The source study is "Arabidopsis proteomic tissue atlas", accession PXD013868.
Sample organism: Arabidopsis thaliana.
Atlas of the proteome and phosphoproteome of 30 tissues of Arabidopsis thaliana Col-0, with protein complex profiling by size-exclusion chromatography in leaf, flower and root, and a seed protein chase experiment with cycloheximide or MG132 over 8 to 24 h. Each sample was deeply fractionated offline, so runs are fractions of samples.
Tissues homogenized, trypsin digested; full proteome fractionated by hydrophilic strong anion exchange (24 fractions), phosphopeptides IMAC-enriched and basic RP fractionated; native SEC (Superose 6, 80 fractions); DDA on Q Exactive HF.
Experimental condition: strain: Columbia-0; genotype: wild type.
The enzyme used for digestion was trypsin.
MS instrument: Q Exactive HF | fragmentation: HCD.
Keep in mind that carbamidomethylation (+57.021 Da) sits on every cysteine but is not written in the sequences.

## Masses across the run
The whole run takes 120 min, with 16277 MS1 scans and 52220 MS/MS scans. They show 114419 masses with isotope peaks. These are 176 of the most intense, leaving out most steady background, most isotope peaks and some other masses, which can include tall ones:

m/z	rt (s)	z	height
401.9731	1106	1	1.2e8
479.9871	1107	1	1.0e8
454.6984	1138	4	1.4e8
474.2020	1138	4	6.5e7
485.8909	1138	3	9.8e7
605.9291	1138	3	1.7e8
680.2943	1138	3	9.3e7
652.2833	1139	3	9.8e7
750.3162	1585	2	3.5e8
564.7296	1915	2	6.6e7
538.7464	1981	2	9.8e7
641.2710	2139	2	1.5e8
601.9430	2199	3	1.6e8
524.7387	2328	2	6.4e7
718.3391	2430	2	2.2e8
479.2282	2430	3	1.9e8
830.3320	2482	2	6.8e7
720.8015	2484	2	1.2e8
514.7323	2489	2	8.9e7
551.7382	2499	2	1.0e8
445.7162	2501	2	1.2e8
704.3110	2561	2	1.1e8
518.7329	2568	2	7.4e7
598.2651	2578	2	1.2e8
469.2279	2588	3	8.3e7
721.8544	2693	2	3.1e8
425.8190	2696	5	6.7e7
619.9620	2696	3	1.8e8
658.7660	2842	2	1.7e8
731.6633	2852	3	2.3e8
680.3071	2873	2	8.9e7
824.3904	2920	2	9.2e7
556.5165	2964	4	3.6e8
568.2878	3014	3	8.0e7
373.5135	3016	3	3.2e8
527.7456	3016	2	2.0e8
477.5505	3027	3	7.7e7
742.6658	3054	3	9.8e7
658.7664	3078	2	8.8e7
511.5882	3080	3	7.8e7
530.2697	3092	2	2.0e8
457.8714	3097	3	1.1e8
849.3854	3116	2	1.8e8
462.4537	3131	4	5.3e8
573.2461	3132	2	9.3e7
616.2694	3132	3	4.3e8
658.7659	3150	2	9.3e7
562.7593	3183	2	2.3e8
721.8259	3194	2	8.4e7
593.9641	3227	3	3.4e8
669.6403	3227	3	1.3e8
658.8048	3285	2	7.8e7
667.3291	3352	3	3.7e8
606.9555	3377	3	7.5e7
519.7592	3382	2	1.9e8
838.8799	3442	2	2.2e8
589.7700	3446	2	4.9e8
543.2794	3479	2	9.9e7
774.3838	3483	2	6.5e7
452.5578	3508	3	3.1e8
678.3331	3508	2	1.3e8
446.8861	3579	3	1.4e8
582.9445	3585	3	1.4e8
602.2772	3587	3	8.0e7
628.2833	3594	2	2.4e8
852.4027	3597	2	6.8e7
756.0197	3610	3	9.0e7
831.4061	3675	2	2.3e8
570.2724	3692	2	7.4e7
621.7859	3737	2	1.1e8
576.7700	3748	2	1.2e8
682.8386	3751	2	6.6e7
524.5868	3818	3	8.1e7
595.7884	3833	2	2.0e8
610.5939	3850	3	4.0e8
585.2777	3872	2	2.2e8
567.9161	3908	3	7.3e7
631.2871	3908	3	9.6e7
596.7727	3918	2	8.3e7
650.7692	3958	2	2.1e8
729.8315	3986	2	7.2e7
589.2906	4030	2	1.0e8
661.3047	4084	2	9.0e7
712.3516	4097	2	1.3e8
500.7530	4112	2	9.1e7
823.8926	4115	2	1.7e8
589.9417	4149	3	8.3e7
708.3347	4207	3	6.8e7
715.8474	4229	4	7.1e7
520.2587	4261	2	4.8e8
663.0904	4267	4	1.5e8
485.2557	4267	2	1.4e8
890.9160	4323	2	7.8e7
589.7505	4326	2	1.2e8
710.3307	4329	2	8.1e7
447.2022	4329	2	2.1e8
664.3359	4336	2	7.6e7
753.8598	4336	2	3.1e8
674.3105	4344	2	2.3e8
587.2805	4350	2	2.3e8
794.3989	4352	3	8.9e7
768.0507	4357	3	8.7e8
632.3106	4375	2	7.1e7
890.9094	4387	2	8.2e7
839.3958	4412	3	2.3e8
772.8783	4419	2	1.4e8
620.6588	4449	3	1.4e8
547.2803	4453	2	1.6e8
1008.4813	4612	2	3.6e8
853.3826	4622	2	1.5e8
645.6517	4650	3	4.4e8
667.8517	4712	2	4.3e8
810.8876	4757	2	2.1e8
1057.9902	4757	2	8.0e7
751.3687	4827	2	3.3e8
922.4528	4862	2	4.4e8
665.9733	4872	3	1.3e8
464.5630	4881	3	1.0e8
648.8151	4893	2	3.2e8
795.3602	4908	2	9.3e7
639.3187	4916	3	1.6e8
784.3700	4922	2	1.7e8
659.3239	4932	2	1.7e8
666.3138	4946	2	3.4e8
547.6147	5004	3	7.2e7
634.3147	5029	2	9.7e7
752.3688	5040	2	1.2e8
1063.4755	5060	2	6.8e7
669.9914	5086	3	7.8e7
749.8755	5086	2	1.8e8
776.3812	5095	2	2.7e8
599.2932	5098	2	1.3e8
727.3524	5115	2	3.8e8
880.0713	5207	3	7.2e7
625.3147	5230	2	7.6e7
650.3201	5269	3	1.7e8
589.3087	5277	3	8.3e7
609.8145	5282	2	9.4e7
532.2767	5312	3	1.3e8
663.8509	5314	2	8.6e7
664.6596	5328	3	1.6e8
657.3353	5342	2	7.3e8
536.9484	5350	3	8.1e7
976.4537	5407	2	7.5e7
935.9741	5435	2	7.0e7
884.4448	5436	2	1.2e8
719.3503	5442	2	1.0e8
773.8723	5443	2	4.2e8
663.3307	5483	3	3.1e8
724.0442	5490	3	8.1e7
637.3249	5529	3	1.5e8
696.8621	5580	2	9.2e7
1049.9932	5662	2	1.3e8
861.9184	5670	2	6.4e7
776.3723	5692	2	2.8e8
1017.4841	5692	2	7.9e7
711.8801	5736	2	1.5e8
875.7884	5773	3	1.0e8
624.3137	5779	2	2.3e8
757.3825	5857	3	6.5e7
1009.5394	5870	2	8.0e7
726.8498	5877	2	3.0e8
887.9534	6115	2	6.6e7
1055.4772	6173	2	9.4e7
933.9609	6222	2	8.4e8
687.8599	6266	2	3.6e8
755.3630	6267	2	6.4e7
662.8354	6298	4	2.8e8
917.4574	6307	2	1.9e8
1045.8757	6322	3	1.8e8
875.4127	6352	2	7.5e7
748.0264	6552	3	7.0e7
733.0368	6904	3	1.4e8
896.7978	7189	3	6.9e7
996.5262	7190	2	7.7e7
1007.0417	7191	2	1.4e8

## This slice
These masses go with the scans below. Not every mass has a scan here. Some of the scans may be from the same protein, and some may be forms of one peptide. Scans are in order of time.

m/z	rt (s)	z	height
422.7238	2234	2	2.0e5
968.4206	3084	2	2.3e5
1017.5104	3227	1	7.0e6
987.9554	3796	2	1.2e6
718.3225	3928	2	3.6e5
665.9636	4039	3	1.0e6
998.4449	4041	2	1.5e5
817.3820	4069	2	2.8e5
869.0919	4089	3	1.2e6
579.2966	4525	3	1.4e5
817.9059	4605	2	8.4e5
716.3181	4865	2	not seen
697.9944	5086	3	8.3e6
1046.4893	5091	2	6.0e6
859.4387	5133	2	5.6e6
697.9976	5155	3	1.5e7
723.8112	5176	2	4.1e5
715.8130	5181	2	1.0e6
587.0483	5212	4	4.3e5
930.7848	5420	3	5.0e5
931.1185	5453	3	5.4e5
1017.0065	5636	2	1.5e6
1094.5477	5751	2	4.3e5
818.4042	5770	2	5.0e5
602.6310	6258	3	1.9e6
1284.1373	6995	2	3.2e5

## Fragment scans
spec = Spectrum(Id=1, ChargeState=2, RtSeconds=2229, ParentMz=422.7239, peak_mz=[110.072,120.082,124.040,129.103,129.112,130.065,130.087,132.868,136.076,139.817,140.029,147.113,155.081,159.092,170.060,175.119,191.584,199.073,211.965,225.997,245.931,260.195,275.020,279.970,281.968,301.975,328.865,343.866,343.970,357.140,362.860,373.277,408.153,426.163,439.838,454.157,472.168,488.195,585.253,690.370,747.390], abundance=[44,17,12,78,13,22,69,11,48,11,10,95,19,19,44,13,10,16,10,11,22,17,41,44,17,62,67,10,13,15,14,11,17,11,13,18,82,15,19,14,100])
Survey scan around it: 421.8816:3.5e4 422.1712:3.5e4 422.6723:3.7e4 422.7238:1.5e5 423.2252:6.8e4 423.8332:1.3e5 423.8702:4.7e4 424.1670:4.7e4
Possible sequences:
* PGDSDIIK (secure)
Source protein: Large ribosomal subunit protein eL30y (RPL30B, Q8VZ19) (or a close relative)
Annotated peaks:
mz,ion
129.103,y1-H2O
130.087,y1-NH3
147.113,y1
155.081,b2
260.195,y2
357.140,b4
373.277,y3
454.157,b5-H2O
472.168,b5
585.253,b6
690.370,y6
747.390,y7

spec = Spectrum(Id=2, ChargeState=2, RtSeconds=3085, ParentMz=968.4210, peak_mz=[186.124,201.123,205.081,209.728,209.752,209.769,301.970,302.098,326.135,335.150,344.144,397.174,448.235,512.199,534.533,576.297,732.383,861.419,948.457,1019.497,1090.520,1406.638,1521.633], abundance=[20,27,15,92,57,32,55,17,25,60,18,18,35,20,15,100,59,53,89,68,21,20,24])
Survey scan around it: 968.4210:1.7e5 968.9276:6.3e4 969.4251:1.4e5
Possible sequences:
* EVDADSNDAASEGVQLCR (secure)
Source protein: Probable inactive lysine-specific demethylase JMJ19 (JMJ19, Q8L7T6)
Annotated peaks:
mz,ion
201.123,a2
302.098,int. DAD
326.135,b3-H2O
335.150,y2
344.144,b3
397.174,b4-H2O
448.235,y3
512.199,b5-H2O
576.297,y4
732.383,y6
861.419,y7
948.457,y8
1019.497,y9
1090.520,y10
1406.638,y13
1521.633,y14

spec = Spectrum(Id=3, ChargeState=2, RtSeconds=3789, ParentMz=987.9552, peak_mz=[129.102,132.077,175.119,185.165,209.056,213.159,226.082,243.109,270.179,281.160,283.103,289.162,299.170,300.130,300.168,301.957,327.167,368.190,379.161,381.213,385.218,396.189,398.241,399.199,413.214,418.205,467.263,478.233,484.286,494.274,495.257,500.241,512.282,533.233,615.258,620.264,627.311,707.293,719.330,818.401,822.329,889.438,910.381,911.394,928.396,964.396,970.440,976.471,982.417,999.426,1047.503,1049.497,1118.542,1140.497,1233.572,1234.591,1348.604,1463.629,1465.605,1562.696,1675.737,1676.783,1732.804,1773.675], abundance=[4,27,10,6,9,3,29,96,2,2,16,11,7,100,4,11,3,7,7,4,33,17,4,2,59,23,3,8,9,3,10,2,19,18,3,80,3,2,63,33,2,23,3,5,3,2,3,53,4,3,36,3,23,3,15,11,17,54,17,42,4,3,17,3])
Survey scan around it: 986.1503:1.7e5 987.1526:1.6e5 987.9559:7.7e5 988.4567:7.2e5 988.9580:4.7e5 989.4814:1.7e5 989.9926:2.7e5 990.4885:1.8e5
Possible sequences:
* NQGLVDDDAASAVVSDENR (secure)
Source protein: Transcription factor TCP20 (TCP20, Q9LSD5)
Annotated peaks:
mz,ion
175.119,y1
185.165,int. LV-CO
213.159,int. LV
226.082,b2-NH3
243.109,b2
270.179,int. GLV
283.103,b3-NH3
289.162,y2
299.170,int. QGL
300.130,b3
385.218,a4
396.189,b4-NH3
398.241,int. QGLV
413.214,b4
418.205,y3
484.286,a5
494.274,b5-H2O
495.257,b5-NH3
512.282,b5
533.233,y4
620.264,y5
627.311,b6
719.330,y6
818.401,y7
889.438,y8
928.396,b9
976.471,y9
982.417,b10-NH3
1047.503,y10
1118.542,y11
1233.572,y12
1348.604,y13
1463.629,y14
1562.696,y15
1732.804,y17

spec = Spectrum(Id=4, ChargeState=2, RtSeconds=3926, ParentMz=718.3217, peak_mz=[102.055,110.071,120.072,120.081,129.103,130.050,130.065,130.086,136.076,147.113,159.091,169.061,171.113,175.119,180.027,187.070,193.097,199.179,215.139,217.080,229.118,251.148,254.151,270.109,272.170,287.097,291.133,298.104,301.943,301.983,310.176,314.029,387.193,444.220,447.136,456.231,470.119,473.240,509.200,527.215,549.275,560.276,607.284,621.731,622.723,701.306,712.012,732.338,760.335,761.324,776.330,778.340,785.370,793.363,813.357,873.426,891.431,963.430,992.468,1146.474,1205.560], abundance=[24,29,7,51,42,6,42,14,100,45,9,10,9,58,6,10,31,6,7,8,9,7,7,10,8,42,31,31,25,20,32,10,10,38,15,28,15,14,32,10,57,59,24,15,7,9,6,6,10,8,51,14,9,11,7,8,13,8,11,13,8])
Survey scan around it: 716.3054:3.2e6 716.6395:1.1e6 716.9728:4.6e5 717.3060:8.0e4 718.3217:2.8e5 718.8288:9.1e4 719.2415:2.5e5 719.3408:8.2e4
Possible sequences:
* EGEQTLW[Dioxidation]SYYK (probable)
Source protein: GEM-like protein 1 (FIP1, Q9SE96)
Annotated peaks:
mz,ion
102.055,a1
129.103,y1-H2O
130.086,y1-NH3
136.076,imm. Y
147.113,y1
159.091,imm. W
169.061,b2-H2O
187.070,b2
298.104,b3-H2O
310.176,y2
473.240,y3
527.215,b5-H2O
560.276,y4
760.335,y5-H2O
761.324,y5-NH3
778.340,y5
873.426,y6-H2O
891.431,y6
992.468,y7

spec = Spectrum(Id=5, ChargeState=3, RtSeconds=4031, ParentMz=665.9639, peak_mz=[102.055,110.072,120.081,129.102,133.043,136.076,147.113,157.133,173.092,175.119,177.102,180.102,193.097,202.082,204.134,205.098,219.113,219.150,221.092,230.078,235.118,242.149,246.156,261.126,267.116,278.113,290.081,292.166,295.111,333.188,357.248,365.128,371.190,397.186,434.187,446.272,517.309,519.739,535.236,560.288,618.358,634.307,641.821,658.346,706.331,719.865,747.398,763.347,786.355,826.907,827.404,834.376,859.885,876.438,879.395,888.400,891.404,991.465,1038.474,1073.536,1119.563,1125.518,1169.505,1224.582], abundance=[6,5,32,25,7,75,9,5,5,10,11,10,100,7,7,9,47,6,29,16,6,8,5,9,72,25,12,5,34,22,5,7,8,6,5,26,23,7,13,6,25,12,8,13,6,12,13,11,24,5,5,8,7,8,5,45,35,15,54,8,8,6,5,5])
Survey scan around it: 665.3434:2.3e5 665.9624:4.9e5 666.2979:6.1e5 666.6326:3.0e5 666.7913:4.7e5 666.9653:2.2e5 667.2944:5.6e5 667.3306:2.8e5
Possible sequences:
* GYGFCEYKDEETALSAR (secure)
Source protein: Cleavage stimulating factor 64 (CSTF64, Q9M9G6)
Annotated peaks:
mz,ion
102.055,imm. E
120.081,imm. F
133.043,imm. C(cam)
136.076,imm. Y
173.092,int. TA
175.119,y1
177.102,int. GF-CO
193.097,a2
205.098,int. GF
221.092,b2
246.156,y2
278.113,b3
290.081,int. CE
292.166,int. YK
333.188,y3
365.128,int. GFC
446.272,y4
517.309,y5
560.288,y10^2
618.358,y6
641.821,y11^2
706.331,y12^2
747.398,y7
786.355,y13^2
859.885,y14^2
876.438,y8
879.395,y15-H2O^2
888.400,y15^2
991.465,y9
1119.563,y10
Likely co-fragmented peptide: YMFGAEVTDDGK, 2+, precursor 666.79. Ions: y1 147.113, y2 204.134, b2 295.111, y4 434.187, y5 535.236, y6 634.307, y7 763.347, y9 891.404, y10 1038.474

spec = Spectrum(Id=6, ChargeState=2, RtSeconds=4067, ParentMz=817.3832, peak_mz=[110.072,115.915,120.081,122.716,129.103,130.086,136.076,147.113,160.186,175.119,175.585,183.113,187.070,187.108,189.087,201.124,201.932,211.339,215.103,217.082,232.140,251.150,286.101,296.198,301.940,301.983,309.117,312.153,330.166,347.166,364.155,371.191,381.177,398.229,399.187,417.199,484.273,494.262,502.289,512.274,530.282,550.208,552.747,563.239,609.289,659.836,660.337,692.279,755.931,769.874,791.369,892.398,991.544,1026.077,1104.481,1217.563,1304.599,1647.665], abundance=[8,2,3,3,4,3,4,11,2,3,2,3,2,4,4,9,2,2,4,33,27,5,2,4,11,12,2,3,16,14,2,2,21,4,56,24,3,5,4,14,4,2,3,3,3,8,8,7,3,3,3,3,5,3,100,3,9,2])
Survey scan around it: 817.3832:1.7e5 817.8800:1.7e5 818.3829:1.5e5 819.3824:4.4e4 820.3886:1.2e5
Possible sequences:
* SEISLPDTVETDN[Deamidated]GR (secure)
Source protein: Protein phosphatase 2C 7 (HAB2, Q9LNP9)
Annotated peaks:
mz,ion
175.119,y1
183.113,int. IS-H2O
189.087,a2
201.124,int. IS
217.082,b2
232.140,y2
312.153,b3-H2O
330.166,b3
347.166,y3
399.187,b4-H2O
417.199,b4
502.289,a5
512.274,b5-H2O
530.282,b5
552.747,y10^2
563.239,y5
609.289,y11^2
692.279,y6
892.398,y8
1104.481,y10
1217.563,y11
1304.599,y12

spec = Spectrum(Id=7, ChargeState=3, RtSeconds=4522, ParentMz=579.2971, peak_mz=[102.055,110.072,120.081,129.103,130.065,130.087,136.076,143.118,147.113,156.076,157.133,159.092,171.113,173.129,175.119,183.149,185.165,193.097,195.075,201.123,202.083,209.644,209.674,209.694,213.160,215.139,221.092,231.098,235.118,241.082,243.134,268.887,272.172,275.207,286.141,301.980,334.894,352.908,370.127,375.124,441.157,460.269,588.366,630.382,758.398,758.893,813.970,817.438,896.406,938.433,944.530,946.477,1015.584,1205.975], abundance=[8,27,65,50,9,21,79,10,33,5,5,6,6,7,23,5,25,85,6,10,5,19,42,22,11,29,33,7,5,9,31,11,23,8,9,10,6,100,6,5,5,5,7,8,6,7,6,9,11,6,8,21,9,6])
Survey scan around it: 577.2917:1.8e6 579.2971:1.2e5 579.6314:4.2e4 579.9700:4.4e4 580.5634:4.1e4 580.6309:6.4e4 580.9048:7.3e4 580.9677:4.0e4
Possible sequences:
* GYLEEEADLQEAIKK (probable)
Source protein: DNA repair protein UVH3 (UVH3, Q9ATY5)
Annotated peaks:
mz,ion
102.055,imm. E
129.103,y1-H2O
130.087,y1-NH3
136.076,imm. Y
147.113,y1
193.097,a2
221.092,b2
275.207,y2
588.366,y5
758.398,y13^2
758.893,y13^2 isotope
944.530,y8
1015.584,y9

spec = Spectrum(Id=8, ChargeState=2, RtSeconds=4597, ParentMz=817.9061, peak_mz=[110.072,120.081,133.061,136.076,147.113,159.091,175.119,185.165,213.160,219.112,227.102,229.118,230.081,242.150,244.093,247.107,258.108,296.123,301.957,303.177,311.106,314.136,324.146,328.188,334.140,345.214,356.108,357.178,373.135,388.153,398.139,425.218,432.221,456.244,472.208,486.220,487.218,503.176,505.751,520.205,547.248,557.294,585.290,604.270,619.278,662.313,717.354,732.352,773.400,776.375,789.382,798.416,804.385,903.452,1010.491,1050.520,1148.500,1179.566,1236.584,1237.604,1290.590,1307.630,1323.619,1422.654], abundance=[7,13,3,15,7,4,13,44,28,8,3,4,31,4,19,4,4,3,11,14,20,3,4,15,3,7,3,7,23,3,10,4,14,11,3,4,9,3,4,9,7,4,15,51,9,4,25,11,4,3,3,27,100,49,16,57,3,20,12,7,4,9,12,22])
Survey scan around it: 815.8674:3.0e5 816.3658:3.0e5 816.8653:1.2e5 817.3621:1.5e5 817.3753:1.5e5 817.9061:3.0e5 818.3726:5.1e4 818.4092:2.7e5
Possible sequences:
* VLDQEFVSLGDEQR (secure)
Source protein: DNA repair protein UVH3 (UVH3, Q9ATY5)
Annotated peaks:
mz,ion
120.081,imm. F
175.119,y1
185.165,a2
213.160,b2
229.118,int. LD
244.093,int. DQ
258.108,int. QE
303.177,y2
328.188,b3
357.178,int. LDQ
373.135,int. DQE
432.221,y3
456.244,b4
486.220,int. LDQE
520.205,int. DQEF
547.248,y4
557.294,a5
585.290,b5
604.270,y5
717.354,y6
732.352,b6
804.385,y7
903.452,y8
1050.520,y9
1179.566,y10
1290.590,y11-NH3
1307.630,y11
1422.654,y12

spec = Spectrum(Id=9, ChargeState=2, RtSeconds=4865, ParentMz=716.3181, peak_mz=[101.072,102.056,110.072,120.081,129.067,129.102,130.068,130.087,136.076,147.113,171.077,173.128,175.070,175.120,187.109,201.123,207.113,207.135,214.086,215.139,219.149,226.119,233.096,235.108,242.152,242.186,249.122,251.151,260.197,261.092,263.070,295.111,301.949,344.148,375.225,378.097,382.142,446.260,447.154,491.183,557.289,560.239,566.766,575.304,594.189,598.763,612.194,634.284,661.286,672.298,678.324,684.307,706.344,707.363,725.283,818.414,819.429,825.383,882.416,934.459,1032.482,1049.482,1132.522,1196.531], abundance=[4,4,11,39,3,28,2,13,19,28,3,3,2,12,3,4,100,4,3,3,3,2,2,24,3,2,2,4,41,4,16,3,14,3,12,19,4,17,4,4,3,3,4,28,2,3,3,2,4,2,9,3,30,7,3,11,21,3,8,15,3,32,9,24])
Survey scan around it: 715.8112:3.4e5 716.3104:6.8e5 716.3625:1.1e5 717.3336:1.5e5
Possible sequences:
* SFM[Oxidation]DDLMEADIK via the M+1 peak (secure)
Source protein: Fatty-acid-binding protein 1 (FAP1, Q9M1X2)
Annotated peaks:
mz,ion
102.056,imm. E
120.081,imm. F
129.102,y1-H2O
130.087,y1-NH3
147.113,y1
207.113,a2
233.096,int. ME-CO
235.108,b2
242.186,y2-H2O
260.197,y2
261.092,int. ME
263.070,int. M[Oxidation]D
295.111,int. FM[Oxidation]
344.148,int. DDL
375.225,y3
378.097,int. M[Oxidation]DD
382.142,b3
446.260,y4
447.154,int. MEAD
491.183,int. M[Oxidation]DDL
557.289,y5-H2O
566.766,y10-CH4SO^2
575.304,y5
594.189,b5-H2O
598.763,y10^2
612.194,b5
661.286,b6-CH4SO
672.298,y11^2
706.344,y6
725.283,b6
819.429,y7
934.459,y8
1049.482,y9
1132.522,y10-CH4SO

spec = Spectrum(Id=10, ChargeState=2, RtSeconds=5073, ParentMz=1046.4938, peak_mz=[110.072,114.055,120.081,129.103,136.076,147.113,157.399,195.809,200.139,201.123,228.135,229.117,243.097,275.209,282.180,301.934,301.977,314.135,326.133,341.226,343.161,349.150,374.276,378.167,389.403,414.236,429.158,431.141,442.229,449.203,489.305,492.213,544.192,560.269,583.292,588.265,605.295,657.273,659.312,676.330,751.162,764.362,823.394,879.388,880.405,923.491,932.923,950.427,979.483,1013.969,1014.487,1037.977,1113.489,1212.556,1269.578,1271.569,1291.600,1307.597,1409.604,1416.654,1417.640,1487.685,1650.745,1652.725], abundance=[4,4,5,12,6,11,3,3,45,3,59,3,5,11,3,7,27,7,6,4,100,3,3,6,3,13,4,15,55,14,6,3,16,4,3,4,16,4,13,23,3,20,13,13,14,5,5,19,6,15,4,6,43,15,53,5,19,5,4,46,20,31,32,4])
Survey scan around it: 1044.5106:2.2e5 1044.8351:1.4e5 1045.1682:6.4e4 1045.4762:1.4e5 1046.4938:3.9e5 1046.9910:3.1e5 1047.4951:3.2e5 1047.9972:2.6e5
Possible sequences:
* NIDVYAFGVYADCDDVKK (secure)
Source protein: Fatty-acid-binding protein 1 (FAP1, Q9M1X2)
Annotated peaks:
mz,ion
120.081,imm. F
129.103,y1-H2O
136.076,imm. Y
147.113,y1
200.139,a2
201.123,int. ID-CO
228.135,b2
229.117,int. ID
275.209,y2
326.133,b3-NH3
343.161,b3
374.276,y3
378.167,int. DVY
414.236,a4
442.229,b4
449.203,int. DVYA
489.305,y4
588.265,b5-NH3
605.295,b5
676.330,b6
764.362,y6
823.394,b7
879.388,y7
932.923,y16^2
950.427,y8
979.483,b9
1037.977,prec-NH3^2
1113.489,y9
1212.556,y10
1269.578,y11
1416.654,y12
1487.685,y13
1650.745,y14

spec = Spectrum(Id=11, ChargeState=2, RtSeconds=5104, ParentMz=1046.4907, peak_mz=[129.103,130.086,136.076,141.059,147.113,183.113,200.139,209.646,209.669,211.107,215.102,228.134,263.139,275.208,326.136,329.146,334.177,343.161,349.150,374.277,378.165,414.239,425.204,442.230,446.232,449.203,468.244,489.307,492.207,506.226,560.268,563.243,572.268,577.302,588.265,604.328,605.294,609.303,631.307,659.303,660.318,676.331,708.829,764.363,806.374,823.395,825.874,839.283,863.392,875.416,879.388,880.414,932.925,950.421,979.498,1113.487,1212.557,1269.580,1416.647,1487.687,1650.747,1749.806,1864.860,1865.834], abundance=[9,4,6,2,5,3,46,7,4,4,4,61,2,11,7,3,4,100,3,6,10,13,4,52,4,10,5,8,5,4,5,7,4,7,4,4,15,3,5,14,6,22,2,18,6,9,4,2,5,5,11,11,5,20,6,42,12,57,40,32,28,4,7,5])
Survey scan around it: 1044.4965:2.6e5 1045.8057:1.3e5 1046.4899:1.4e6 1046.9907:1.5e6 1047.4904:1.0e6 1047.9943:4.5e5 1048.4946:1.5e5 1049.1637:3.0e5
The same precursor as scan 10. Shared peaks include scan 10's y8, y9, y10, y11, y12, y13, y14 and y16^2.
Possible sequences:
* NIDVYAFGVYADCDDVKK (secure)
Source protein: Fatty-acid-binding protein 1 (FAP1, Q9M1X2)
Annotated peaks:
mz,ion
129.103,y1-H2O
130.086,y1-NH3
136.076,imm. Y
147.113,y1
200.139,a2
211.107,b2-NH3
215.102,int. DV
228.134,b2
263.139,int. VY
275.208,y2
326.136,b3-NH3
334.177,int. VYA
343.161,b3
374.277,y3
378.165,int. DVY
425.204,b4-NH3
442.230,b4
449.203,int. DVYA
489.307,y4
577.302,a5
588.265,b5-NH3
604.328,y5
605.294,b5
659.303,b6-NH3
676.331,b6
708.829,y12^2
764.363,y6
806.374,b7-NH3
823.395,b7
825.874,y14^2
863.392,b8-NH3
875.416,y15^2
879.388,y7
880.414,b8
932.925,y16^2
950.421,y8
979.498,b9
1113.487,y9
1212.557,y10
1269.580,y11
1416.647,y12
1487.687,y13
1650.747,y14
1749.806,y15
1864.860,y16

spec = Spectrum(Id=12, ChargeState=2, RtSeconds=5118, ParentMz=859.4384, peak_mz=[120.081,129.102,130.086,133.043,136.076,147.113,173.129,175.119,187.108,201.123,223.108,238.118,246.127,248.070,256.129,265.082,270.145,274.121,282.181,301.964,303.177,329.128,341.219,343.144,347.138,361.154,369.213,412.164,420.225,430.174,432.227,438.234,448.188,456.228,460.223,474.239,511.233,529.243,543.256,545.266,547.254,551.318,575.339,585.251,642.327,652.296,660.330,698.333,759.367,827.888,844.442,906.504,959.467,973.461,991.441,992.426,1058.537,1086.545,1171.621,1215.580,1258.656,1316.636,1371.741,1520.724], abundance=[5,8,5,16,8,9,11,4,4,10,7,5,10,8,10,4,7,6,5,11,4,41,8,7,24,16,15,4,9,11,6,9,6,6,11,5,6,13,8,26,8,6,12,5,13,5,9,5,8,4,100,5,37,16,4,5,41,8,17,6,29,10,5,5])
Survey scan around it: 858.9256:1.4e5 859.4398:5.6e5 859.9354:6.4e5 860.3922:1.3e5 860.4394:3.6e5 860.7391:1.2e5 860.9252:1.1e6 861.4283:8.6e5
Possible sequences:
* VSCLSIVDPGDSDIIK (secure)
Source protein: Large ribosomal subunit protein eL30y (RPL30B, Q8VZ19) (or a close relative)
Annotated peaks:
mz,ion
129.102,y1-H2O
130.086,y1-NH3
133.043,imm. C(cam)
147.113,y1
173.129,int. LS-CO
187.108,b2
201.123,int. LS
246.127,int. CL-CO
248.070,int. SC
274.121,int. CL
329.128,b3-H2O
343.144,int. SCL-H2O
347.138,b3
361.154,int. SCL
432.227,a4
448.188,int. SCLS
460.223,b4
474.239,int. CLSI
529.243,b5-H2O
547.254,b5
575.339,y5
585.251,int. PGDSDI
642.327,b6-H2O
844.442,y8
959.467,y9
1058.537,y10
1171.621,y11
1258.656,y12
1371.741,y13

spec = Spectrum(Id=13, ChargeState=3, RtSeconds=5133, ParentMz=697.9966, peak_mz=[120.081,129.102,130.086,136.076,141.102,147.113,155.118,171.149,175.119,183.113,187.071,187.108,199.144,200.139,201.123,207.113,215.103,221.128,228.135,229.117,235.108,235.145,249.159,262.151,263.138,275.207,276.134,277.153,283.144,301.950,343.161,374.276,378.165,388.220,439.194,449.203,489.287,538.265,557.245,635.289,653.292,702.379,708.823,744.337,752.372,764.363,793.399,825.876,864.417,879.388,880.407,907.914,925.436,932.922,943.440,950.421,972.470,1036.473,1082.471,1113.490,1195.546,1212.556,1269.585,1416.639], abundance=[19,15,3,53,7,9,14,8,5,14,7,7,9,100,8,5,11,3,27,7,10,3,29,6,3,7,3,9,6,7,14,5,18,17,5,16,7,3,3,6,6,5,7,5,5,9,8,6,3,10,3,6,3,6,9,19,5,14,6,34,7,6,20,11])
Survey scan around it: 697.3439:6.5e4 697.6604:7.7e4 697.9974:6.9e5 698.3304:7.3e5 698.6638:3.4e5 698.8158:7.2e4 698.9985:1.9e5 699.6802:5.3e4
The same neutral mass as scan 11, in a different charge state and at about the same time. The peaks in common include scan 11's y8, y9, y10, y11, y12, y12^2, y14^2 and y16^2.
Possible sequences:
* NIDVYAFGVYADCDDVKK (secure)
Source protein: Fatty-acid-binding protein 1 (FAP1, Q9M1X2)
Annotated peaks:
mz,ion
120.081,imm. F
129.102,y1-H2O
130.086,y1-NH3
136.076,imm. Y
147.113,y1
187.071,int. AD
187.108,int. DV-CO
200.139,a2
201.123,int. ID-CO
207.113,int. YA-CO
215.103,int. DV
228.135,b2
229.117,int. ID
235.108,int. YA
235.145,int. VY-CO
263.138,int. VY
275.207,y2
276.134,int. AFG
343.161,b3
374.276,y3
378.165,int. DVY
439.194,int. YAFG
449.203,int. DVYA
557.245,y9^2
635.289,y11^2
708.823,y12^2
744.337,y13^2
764.363,y6
825.876,y14^2
879.388,y7
880.407,b8
932.922,y16^2
950.421,y8
1113.490,y9
1195.546,y10-NH3
1212.556,y10
1269.585,y11
1416.639,y12

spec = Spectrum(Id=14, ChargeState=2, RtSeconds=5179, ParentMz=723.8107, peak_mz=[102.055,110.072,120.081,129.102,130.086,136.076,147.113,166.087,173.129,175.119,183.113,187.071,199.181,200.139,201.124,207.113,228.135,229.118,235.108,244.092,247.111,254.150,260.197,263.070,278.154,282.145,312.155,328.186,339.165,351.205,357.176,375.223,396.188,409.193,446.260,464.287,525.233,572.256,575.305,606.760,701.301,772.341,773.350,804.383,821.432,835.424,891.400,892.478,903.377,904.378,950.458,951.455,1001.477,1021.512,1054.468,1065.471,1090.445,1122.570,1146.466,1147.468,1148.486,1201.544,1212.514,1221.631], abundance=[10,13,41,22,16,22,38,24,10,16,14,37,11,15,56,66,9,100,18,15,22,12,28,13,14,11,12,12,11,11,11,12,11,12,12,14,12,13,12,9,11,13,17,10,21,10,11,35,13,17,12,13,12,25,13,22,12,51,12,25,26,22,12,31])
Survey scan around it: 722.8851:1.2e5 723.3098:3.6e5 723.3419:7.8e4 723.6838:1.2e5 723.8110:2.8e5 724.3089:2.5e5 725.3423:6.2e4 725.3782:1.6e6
Possible sequences:
* SFM[Oxidation]DDLM[Oxidation]EADIK (secure)
Source protein: Fatty-acid-binding protein 1 (FAP1, Q9M1X2)
Annotated peaks:
mz,ion
102.055,imm. E
120.081,imm. F
129.102,y1-H2O
130.086,y1-NH3
147.113,y1
207.113,a2
235.108,b2
260.197,y2
375.223,y3
446.260,y4
575.305,y5
606.760,y10^2
835.424,y7
950.458,y8
951.455,y8 isotope
1001.477,y9-CH4SO
1065.471,y9
1212.514,y10
Likely co-fragmented peptide: EGLGGEMAEYMMK, 2+, precursor 723.31. Ions: b2 187.071, y2 278.154, b4 357.176, y3 409.193, y4 572.256, y5 701.301, y6 772.341, y7 903.377, y10 1146.466

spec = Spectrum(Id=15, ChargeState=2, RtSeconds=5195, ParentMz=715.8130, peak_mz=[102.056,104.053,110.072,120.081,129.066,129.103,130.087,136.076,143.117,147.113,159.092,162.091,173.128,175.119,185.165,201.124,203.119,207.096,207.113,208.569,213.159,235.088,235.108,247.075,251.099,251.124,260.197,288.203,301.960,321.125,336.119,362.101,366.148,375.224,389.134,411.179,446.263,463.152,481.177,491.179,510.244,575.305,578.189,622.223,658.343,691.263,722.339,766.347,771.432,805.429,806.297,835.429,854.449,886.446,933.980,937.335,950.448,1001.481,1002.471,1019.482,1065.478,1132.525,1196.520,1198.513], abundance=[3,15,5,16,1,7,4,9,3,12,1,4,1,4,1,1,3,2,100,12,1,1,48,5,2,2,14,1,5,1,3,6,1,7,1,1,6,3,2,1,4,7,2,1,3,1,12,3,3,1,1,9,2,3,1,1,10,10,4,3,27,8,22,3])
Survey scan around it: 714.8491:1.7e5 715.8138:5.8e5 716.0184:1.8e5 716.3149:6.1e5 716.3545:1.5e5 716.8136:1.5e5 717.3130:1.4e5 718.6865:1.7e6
Compared with scan 14, the neutral mass is about 16.00 Da lighter. Shared peaks include scan 14's y1, y2, y3, y4, y5, y7, y8 and y9. Moved by the same mass: scan 14's y10 to 1196.520.
Possible sequences:
* SFMDDLM[Oxidation]EADIK (secure)
Source protein: Fatty-acid-binding protein 1 (FAP1, Q9M1X2)
Annotated peaks:
mz,ion
102.056,imm. E
104.053,imm. M
120.081,imm. F
129.103,y1-H2O
130.087,y1-NH3
147.113,y1
207.113,a2
235.108,b2
247.075,int. MD
260.197,y2
362.101,int. MDD
366.148,b3
375.224,y3
446.263,y4
463.152,int. M[Oxidation]EAD
481.177,b4
491.179,int. DDLM[Oxidation]
575.305,y5
578.189,b5-H2O
658.343,y6-CH4SO
722.339,y6
835.429,y7
886.446,y8-CH4SO
950.448,y8
1001.481,y9-CH4SO
1065.478,y9
1132.525,y10-CH4SO
1196.520,y10

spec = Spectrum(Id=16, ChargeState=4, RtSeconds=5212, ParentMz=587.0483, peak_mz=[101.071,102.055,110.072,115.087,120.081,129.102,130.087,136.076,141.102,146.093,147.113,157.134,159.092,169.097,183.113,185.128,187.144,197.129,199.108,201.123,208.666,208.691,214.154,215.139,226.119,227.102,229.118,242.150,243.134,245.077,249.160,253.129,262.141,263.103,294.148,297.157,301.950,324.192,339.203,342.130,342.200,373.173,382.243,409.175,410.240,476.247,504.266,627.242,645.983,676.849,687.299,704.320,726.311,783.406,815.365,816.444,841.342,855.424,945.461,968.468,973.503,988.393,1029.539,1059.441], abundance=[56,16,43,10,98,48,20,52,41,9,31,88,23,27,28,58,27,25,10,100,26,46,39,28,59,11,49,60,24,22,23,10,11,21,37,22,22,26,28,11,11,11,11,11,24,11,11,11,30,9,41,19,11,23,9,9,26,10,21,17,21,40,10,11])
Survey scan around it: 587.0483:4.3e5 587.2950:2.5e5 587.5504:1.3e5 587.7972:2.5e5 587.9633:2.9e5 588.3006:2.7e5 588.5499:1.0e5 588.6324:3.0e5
Possible sequences:
* APQLPEDIEWHFVGHLQSNK (probable)
Source protein: Pyridoxal phosphate homeostasis protein (F10M23.200, Q9SZ26)
Annotated peaks:
mz,ion
101.071,imm. Q
102.055,imm. E
110.072,imm. H
120.081,imm. F
129.102,y1-H2O
130.087,y1-NH3
141.102,a2
147.113,y1
159.092,imm. W
169.097,b2
297.157,b3
339.203,int. PQL
342.130,int. PED
382.243,a4
410.240,b4
476.247,y4
645.983,y16^3
676.849,y11^2
783.406,y7
855.424,y14^2
968.468,y16^2
1029.539,y9

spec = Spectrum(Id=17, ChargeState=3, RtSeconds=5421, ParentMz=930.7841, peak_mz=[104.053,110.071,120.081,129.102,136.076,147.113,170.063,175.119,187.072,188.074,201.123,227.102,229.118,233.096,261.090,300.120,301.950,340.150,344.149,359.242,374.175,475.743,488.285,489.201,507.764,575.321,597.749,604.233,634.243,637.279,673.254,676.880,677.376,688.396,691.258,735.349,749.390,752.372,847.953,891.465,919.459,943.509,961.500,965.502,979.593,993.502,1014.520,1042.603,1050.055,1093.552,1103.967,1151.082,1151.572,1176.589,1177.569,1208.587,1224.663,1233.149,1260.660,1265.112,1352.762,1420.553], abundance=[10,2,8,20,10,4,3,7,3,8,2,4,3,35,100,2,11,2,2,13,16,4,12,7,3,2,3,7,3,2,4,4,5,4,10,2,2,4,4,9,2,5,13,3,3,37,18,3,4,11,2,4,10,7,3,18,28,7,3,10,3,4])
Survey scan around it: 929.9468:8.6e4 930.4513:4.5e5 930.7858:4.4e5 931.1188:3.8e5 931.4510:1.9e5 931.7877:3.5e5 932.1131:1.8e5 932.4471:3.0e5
Possible sequences:
* MEIDDSIGM[Oxidation]SGEGVKPLPNDITDALR via the M+1 peak (secure)
Source protein: Succinate dehydrogenase subunit 5, mitochondrial (SDH5, Q9SX77)
Annotated peaks:
mz,ion
104.053,imm. M
175.119,y1
187.072,int. GE
201.123,int. SI
229.118,int. ID
233.096,a2
261.090,b2
359.242,y3
374.175,b3
489.201,b4
507.764,y9^2
575.321,y5
604.233,b5
673.254,b6-H2O
676.880,y12^2
677.376,y12^2 isotope
688.396,y6
691.258,b6
847.953,y16^2
891.465,y17^2
961.500,y19-CH4SO^2
993.502,y19^2
1014.520,y9
1050.055,y20^2
1093.552,y21^2
1151.082,y22^2
1176.589,y23-CH4SO^2
1208.587,y23^2
1224.663,y11
1265.112,y24^2
1352.762,y12

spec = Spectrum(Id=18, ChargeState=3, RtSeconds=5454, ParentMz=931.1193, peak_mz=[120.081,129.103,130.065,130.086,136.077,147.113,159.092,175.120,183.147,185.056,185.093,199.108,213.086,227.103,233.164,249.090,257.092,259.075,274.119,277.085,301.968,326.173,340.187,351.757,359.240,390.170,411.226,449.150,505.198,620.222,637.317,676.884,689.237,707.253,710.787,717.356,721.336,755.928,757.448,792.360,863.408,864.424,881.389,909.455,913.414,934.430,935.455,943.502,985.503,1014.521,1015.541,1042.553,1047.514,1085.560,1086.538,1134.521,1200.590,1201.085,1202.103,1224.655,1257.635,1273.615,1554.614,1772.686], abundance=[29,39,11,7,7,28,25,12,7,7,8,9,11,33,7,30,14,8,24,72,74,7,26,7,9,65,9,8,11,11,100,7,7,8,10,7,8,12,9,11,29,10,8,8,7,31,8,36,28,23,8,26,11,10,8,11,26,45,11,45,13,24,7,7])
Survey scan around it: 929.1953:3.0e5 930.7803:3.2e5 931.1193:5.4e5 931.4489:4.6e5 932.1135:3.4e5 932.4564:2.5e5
Possible sequences:
* M[Oxidation]EIDDSIGMSGEGVKPLPNDITDALR via the M+2 peak (probable)
Source protein: Succinate dehydrogenase subunit 5, mitochondrial (SDH5, Q9SX77)
Annotated peaks:
mz,ion
175.120,y1
213.086,b2-CH4SO
249.090,a2
259.075,b2-H2O
277.085,b2
326.173,b3-CH4SO
359.240,y3
390.170,b3
505.198,b4
620.222,b5
676.884,y12^2
689.237,b6-H2O
707.253,b6
985.503,y19^2
1014.521,y9
1085.560,y21^2
1200.590,y23^2
1201.085,y23^2 isotope
1224.655,y11

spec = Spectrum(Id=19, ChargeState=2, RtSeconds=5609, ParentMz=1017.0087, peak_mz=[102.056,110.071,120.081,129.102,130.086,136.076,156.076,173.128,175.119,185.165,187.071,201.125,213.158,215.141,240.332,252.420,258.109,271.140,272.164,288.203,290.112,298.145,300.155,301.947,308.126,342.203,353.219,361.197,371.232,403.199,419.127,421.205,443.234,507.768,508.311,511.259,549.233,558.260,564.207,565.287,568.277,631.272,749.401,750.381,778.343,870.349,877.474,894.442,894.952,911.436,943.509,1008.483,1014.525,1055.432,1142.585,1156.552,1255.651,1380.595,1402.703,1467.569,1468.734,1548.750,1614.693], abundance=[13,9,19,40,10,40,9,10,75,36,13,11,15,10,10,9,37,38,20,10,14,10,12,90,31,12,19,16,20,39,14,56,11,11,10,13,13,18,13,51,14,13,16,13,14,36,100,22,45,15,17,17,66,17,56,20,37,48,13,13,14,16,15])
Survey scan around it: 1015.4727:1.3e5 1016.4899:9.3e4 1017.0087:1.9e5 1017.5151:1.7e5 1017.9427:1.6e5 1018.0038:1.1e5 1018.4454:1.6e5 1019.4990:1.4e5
Possible sequences:
* VIEECFIQHGAAIGFWR (secure)
Source protein: Long chain acyl-CoA synthetase 4 (LACS4, Q9T0A0)
Annotated peaks:
mz,ion
102.056,imm. E
110.071,imm. H
120.081,imm. F
175.119,y1
185.165,a2
213.158,b2
342.203,b3
361.197,y2
507.768,y9^2
565.287,y4
631.272,b5
749.401,y6
778.343,b6
877.474,y8
1008.483,prec-NH3^2
1014.525,y9
1142.585,y10
1156.552,b9
1255.651,y11
1468.734,b13
Likely co-fragmented peptide: DAAYQVINDELMLDGNPR, 2+, precursor 1017.49. Ions: b2 187.071, b3 258.109, y4 443.234, b5 549.233, y5 558.260

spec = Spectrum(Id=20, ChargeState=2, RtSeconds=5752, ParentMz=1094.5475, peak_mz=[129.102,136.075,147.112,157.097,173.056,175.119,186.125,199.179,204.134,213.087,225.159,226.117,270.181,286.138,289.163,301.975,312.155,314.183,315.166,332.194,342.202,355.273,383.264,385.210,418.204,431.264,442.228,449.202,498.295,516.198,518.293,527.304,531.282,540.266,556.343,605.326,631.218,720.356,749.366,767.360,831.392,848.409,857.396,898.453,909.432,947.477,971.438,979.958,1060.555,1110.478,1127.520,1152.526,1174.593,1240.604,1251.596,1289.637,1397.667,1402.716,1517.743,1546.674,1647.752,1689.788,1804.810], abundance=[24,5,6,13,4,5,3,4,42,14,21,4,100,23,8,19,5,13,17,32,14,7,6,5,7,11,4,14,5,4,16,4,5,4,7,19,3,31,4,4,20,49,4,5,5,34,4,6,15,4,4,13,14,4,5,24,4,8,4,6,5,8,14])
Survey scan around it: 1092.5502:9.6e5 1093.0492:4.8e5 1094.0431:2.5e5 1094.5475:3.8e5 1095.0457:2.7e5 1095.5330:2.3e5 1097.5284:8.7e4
Possible sequences:
* GVLLDGDDLDNLVQDSSVQGK via the M+1 peak (secure)
Source protein: DNA repair protein UVH3 (UVH3, Q9ATY5)
Annotated peaks:
mz,ion
129.102,a2
147.112,y1
157.097,b2
173.056,int. DG
186.125,y2-H2O
204.134,y2
270.181,b3
286.138,int. LDG
314.183,y3-H2O
315.166,y3-NH3
332.194,y3
342.202,int. LLD
355.273,a4
383.264,b4
431.264,y4
442.228,int. DNLV
498.295,b5
518.293,y5
605.326,y6
720.356,y7
767.360,b8-H2O
831.392,y8-NH3
848.409,y8
898.453,b9
947.477,y9
1060.555,y10
1127.520,b11
1174.593,y11
1240.604,b12
1289.637,y12
1402.716,y13
1517.743,y14
1689.788,y16
1804.810,y17

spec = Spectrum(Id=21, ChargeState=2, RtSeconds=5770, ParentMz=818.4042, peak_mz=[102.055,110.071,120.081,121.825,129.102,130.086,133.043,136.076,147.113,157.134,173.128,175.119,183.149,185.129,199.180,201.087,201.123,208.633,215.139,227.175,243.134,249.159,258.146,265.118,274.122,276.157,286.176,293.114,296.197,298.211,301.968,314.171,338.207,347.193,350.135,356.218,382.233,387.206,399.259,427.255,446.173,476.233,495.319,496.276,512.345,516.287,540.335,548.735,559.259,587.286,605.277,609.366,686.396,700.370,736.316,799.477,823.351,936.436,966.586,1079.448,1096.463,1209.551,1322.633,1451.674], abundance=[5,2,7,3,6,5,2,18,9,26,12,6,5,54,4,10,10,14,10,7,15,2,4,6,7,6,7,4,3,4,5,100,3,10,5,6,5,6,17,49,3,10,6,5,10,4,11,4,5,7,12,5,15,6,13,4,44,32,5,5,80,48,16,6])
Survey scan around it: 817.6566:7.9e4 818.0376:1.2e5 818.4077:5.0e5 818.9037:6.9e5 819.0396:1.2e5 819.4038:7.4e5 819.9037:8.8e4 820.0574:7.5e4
Possible sequences:
* LAELLCLSMEEAEK (secure)
Source protein: 26S proteasome non-ATPase regulatory subunit 12 homolog A (RPN5A, Q9FIB6)
Annotated peaks:
mz,ion
102.055,imm. E
129.102,y1-H2O
130.086,y1-NH3
133.043,imm. C(cam)
147.113,y1
157.134,a2
173.128,int. LS-CO
185.129,b2
199.180,int. LL-CO
201.087,int. AE
201.123,int. LS
215.139,int. EL-CO
227.175,int. LL
243.134,int. EL
258.146,y2-H2O
274.122,int. LC
276.157,y2
286.176,a3
314.171,b3
338.207,int. ELL-H2O
347.193,y3
356.218,int. ELL
387.206,int. LLC
399.259,a4
427.255,b4
476.233,y4
512.345,a5
540.335,b5
548.735,y9^2
605.277,y5
700.370,b6
736.316,y6
823.351,y7
936.436,y8
1096.463,y9
1209.551,y10
1322.633,y11
1451.674,y12

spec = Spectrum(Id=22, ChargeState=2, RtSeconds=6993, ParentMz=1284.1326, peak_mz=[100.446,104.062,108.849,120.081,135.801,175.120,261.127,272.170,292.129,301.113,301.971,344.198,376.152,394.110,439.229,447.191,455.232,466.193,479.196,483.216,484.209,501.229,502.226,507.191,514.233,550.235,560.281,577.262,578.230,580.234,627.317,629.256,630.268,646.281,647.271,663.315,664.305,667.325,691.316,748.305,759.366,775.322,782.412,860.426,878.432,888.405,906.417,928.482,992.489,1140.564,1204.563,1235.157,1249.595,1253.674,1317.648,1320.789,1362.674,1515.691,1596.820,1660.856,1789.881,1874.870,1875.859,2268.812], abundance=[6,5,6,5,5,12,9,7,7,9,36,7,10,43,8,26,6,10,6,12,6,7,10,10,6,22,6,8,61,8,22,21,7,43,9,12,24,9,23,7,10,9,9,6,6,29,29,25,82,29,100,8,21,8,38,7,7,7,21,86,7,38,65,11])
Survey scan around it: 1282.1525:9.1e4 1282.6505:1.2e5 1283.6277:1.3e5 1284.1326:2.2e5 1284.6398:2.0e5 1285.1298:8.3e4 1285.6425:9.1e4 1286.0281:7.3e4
Possible sequences:
* SIGDQYLEPFVIPDPEVTFM[Oxidation]PR via the M+1 peak (secure)
Source protein: Protein phosphatase 2C 7 (HAB2, Q9LNP9)
Annotated peaks:
mz,ion
120.081,imm. F
175.120,y1
272.170,y2
292.129,int. QY
301.113,int. GDQ
344.198,int. PFV
483.216,b5-H2O
484.209,b5-NH3
501.229,b5
646.281,b6-H2O
647.271,b6-NH3
664.305,b6
667.325,y5
759.366,b7-H2O
782.412,y13^2
888.405,b8-H2O
906.417,b8
928.482,y8-CH4SO
992.489,y8
1140.564,y10-CH4SO
1204.563,y10
1249.595,b11
1317.648,y11
1362.674,b12
1660.856,y14
1789.881,y15

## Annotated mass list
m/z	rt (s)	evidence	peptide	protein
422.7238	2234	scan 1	PGDSDIIK	RPL30B (or a close relative)
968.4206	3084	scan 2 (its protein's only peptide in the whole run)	EVDADSNDAASEGVQLCR	JMJ19 (rests on one peptide)
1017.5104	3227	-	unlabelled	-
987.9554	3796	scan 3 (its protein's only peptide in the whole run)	NQGLVDDDAASAVVSDENR	TCP20 (rests on one peptide)
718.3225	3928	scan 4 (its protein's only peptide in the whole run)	EGEQTLW[Dioxidation]SYYK	FIP1 (rests on one peptide)
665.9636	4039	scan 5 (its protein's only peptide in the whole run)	GYGFCEYKDEETALSAR	CSTF64 (rests on one peptide)
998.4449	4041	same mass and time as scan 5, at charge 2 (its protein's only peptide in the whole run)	GYGFCEYKDEETALSAR	CSTF64 (rests on one peptide)
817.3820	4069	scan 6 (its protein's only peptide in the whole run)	SEISLPDTVETDN[Deamidated]GR	HAB2 (rests on one peptide)
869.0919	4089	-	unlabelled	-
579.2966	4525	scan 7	GYLEEEADLQEAIKK	UVH3
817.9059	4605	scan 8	VLDQEFVSLGDEQR	UVH3
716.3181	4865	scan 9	SFM[Oxidation]DDLMEADIK via the M+1 peak	FAP1
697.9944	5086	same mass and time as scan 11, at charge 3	NIDVYAFGVYADCDDVKK	FAP1
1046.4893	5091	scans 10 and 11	NIDVYAFGVYADCDDVKK	FAP1
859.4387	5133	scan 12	VSCLSIVDPGDSDIIK	RPL30B (or a close relative)
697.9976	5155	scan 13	NIDVYAFGVYADCDDVKK	FAP1
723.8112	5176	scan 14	SFM[Oxidation]DDLM[Oxidation]EADIK	FAP1
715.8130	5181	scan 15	SFMDDLM[Oxidation]EADIK	FAP1
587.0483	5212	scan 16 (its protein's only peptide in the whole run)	APQLPEDIEWHFVGHLQSNK	F10M23.200 (rests on one peptide)
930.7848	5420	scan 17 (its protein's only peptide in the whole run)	MEIDDSIGM[Oxidation]SGEGVKPLPNDITDALR via the M+1 peak	SDH5 (rests on one peptide)
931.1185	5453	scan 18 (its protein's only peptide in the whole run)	M[Oxidation]EIDDSIGMSGEGVKPLPNDITDALR via the M+2 peak	SDH5 (rests on one peptide)
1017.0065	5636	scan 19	VIEECFIQHGAAIGFWR	LACS4
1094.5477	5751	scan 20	GVLLDGDDLDNLVQDSSVQGK via the M+1 peak	UVH3
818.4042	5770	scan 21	LAELLCLSMEEAEK	RPN5A
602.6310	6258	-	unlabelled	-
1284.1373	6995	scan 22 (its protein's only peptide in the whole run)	SIGDQYLEPFVIPDPEVTFM[Oxidation]PR via the M+1 peak	HAB2 (rests on one peptide)

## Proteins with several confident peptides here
- Scans 1 and 12: 2 peptides of Large ribosomal subunit protein eL30y (RPL30B, Q8VZ19). These scans cover residues 91-106 of its 112 residues. Each could also come from a close relative.
- Scans 6 and 22: 2 peptides of Protein phosphatase 2C 7 (HAB2, Q9LNP9). These scans cover residues 109-123 and 399-420 of its 511 residues.
- Scans 7, 8 and 20: 3 peptides of DNA repair protein UVH3 (UVH3, Q9ATY5). These scans cover residues 201-221, 630-644 and 899-912 of its 1479 residues.
- Scans 9, 10, 11, 13, 14 and 15: 2 peptides of Fatty-acid-binding protein 1 (FAP1, Q9M1X2). These scans cover residues 112-129 and 148-159 of its 279 residues.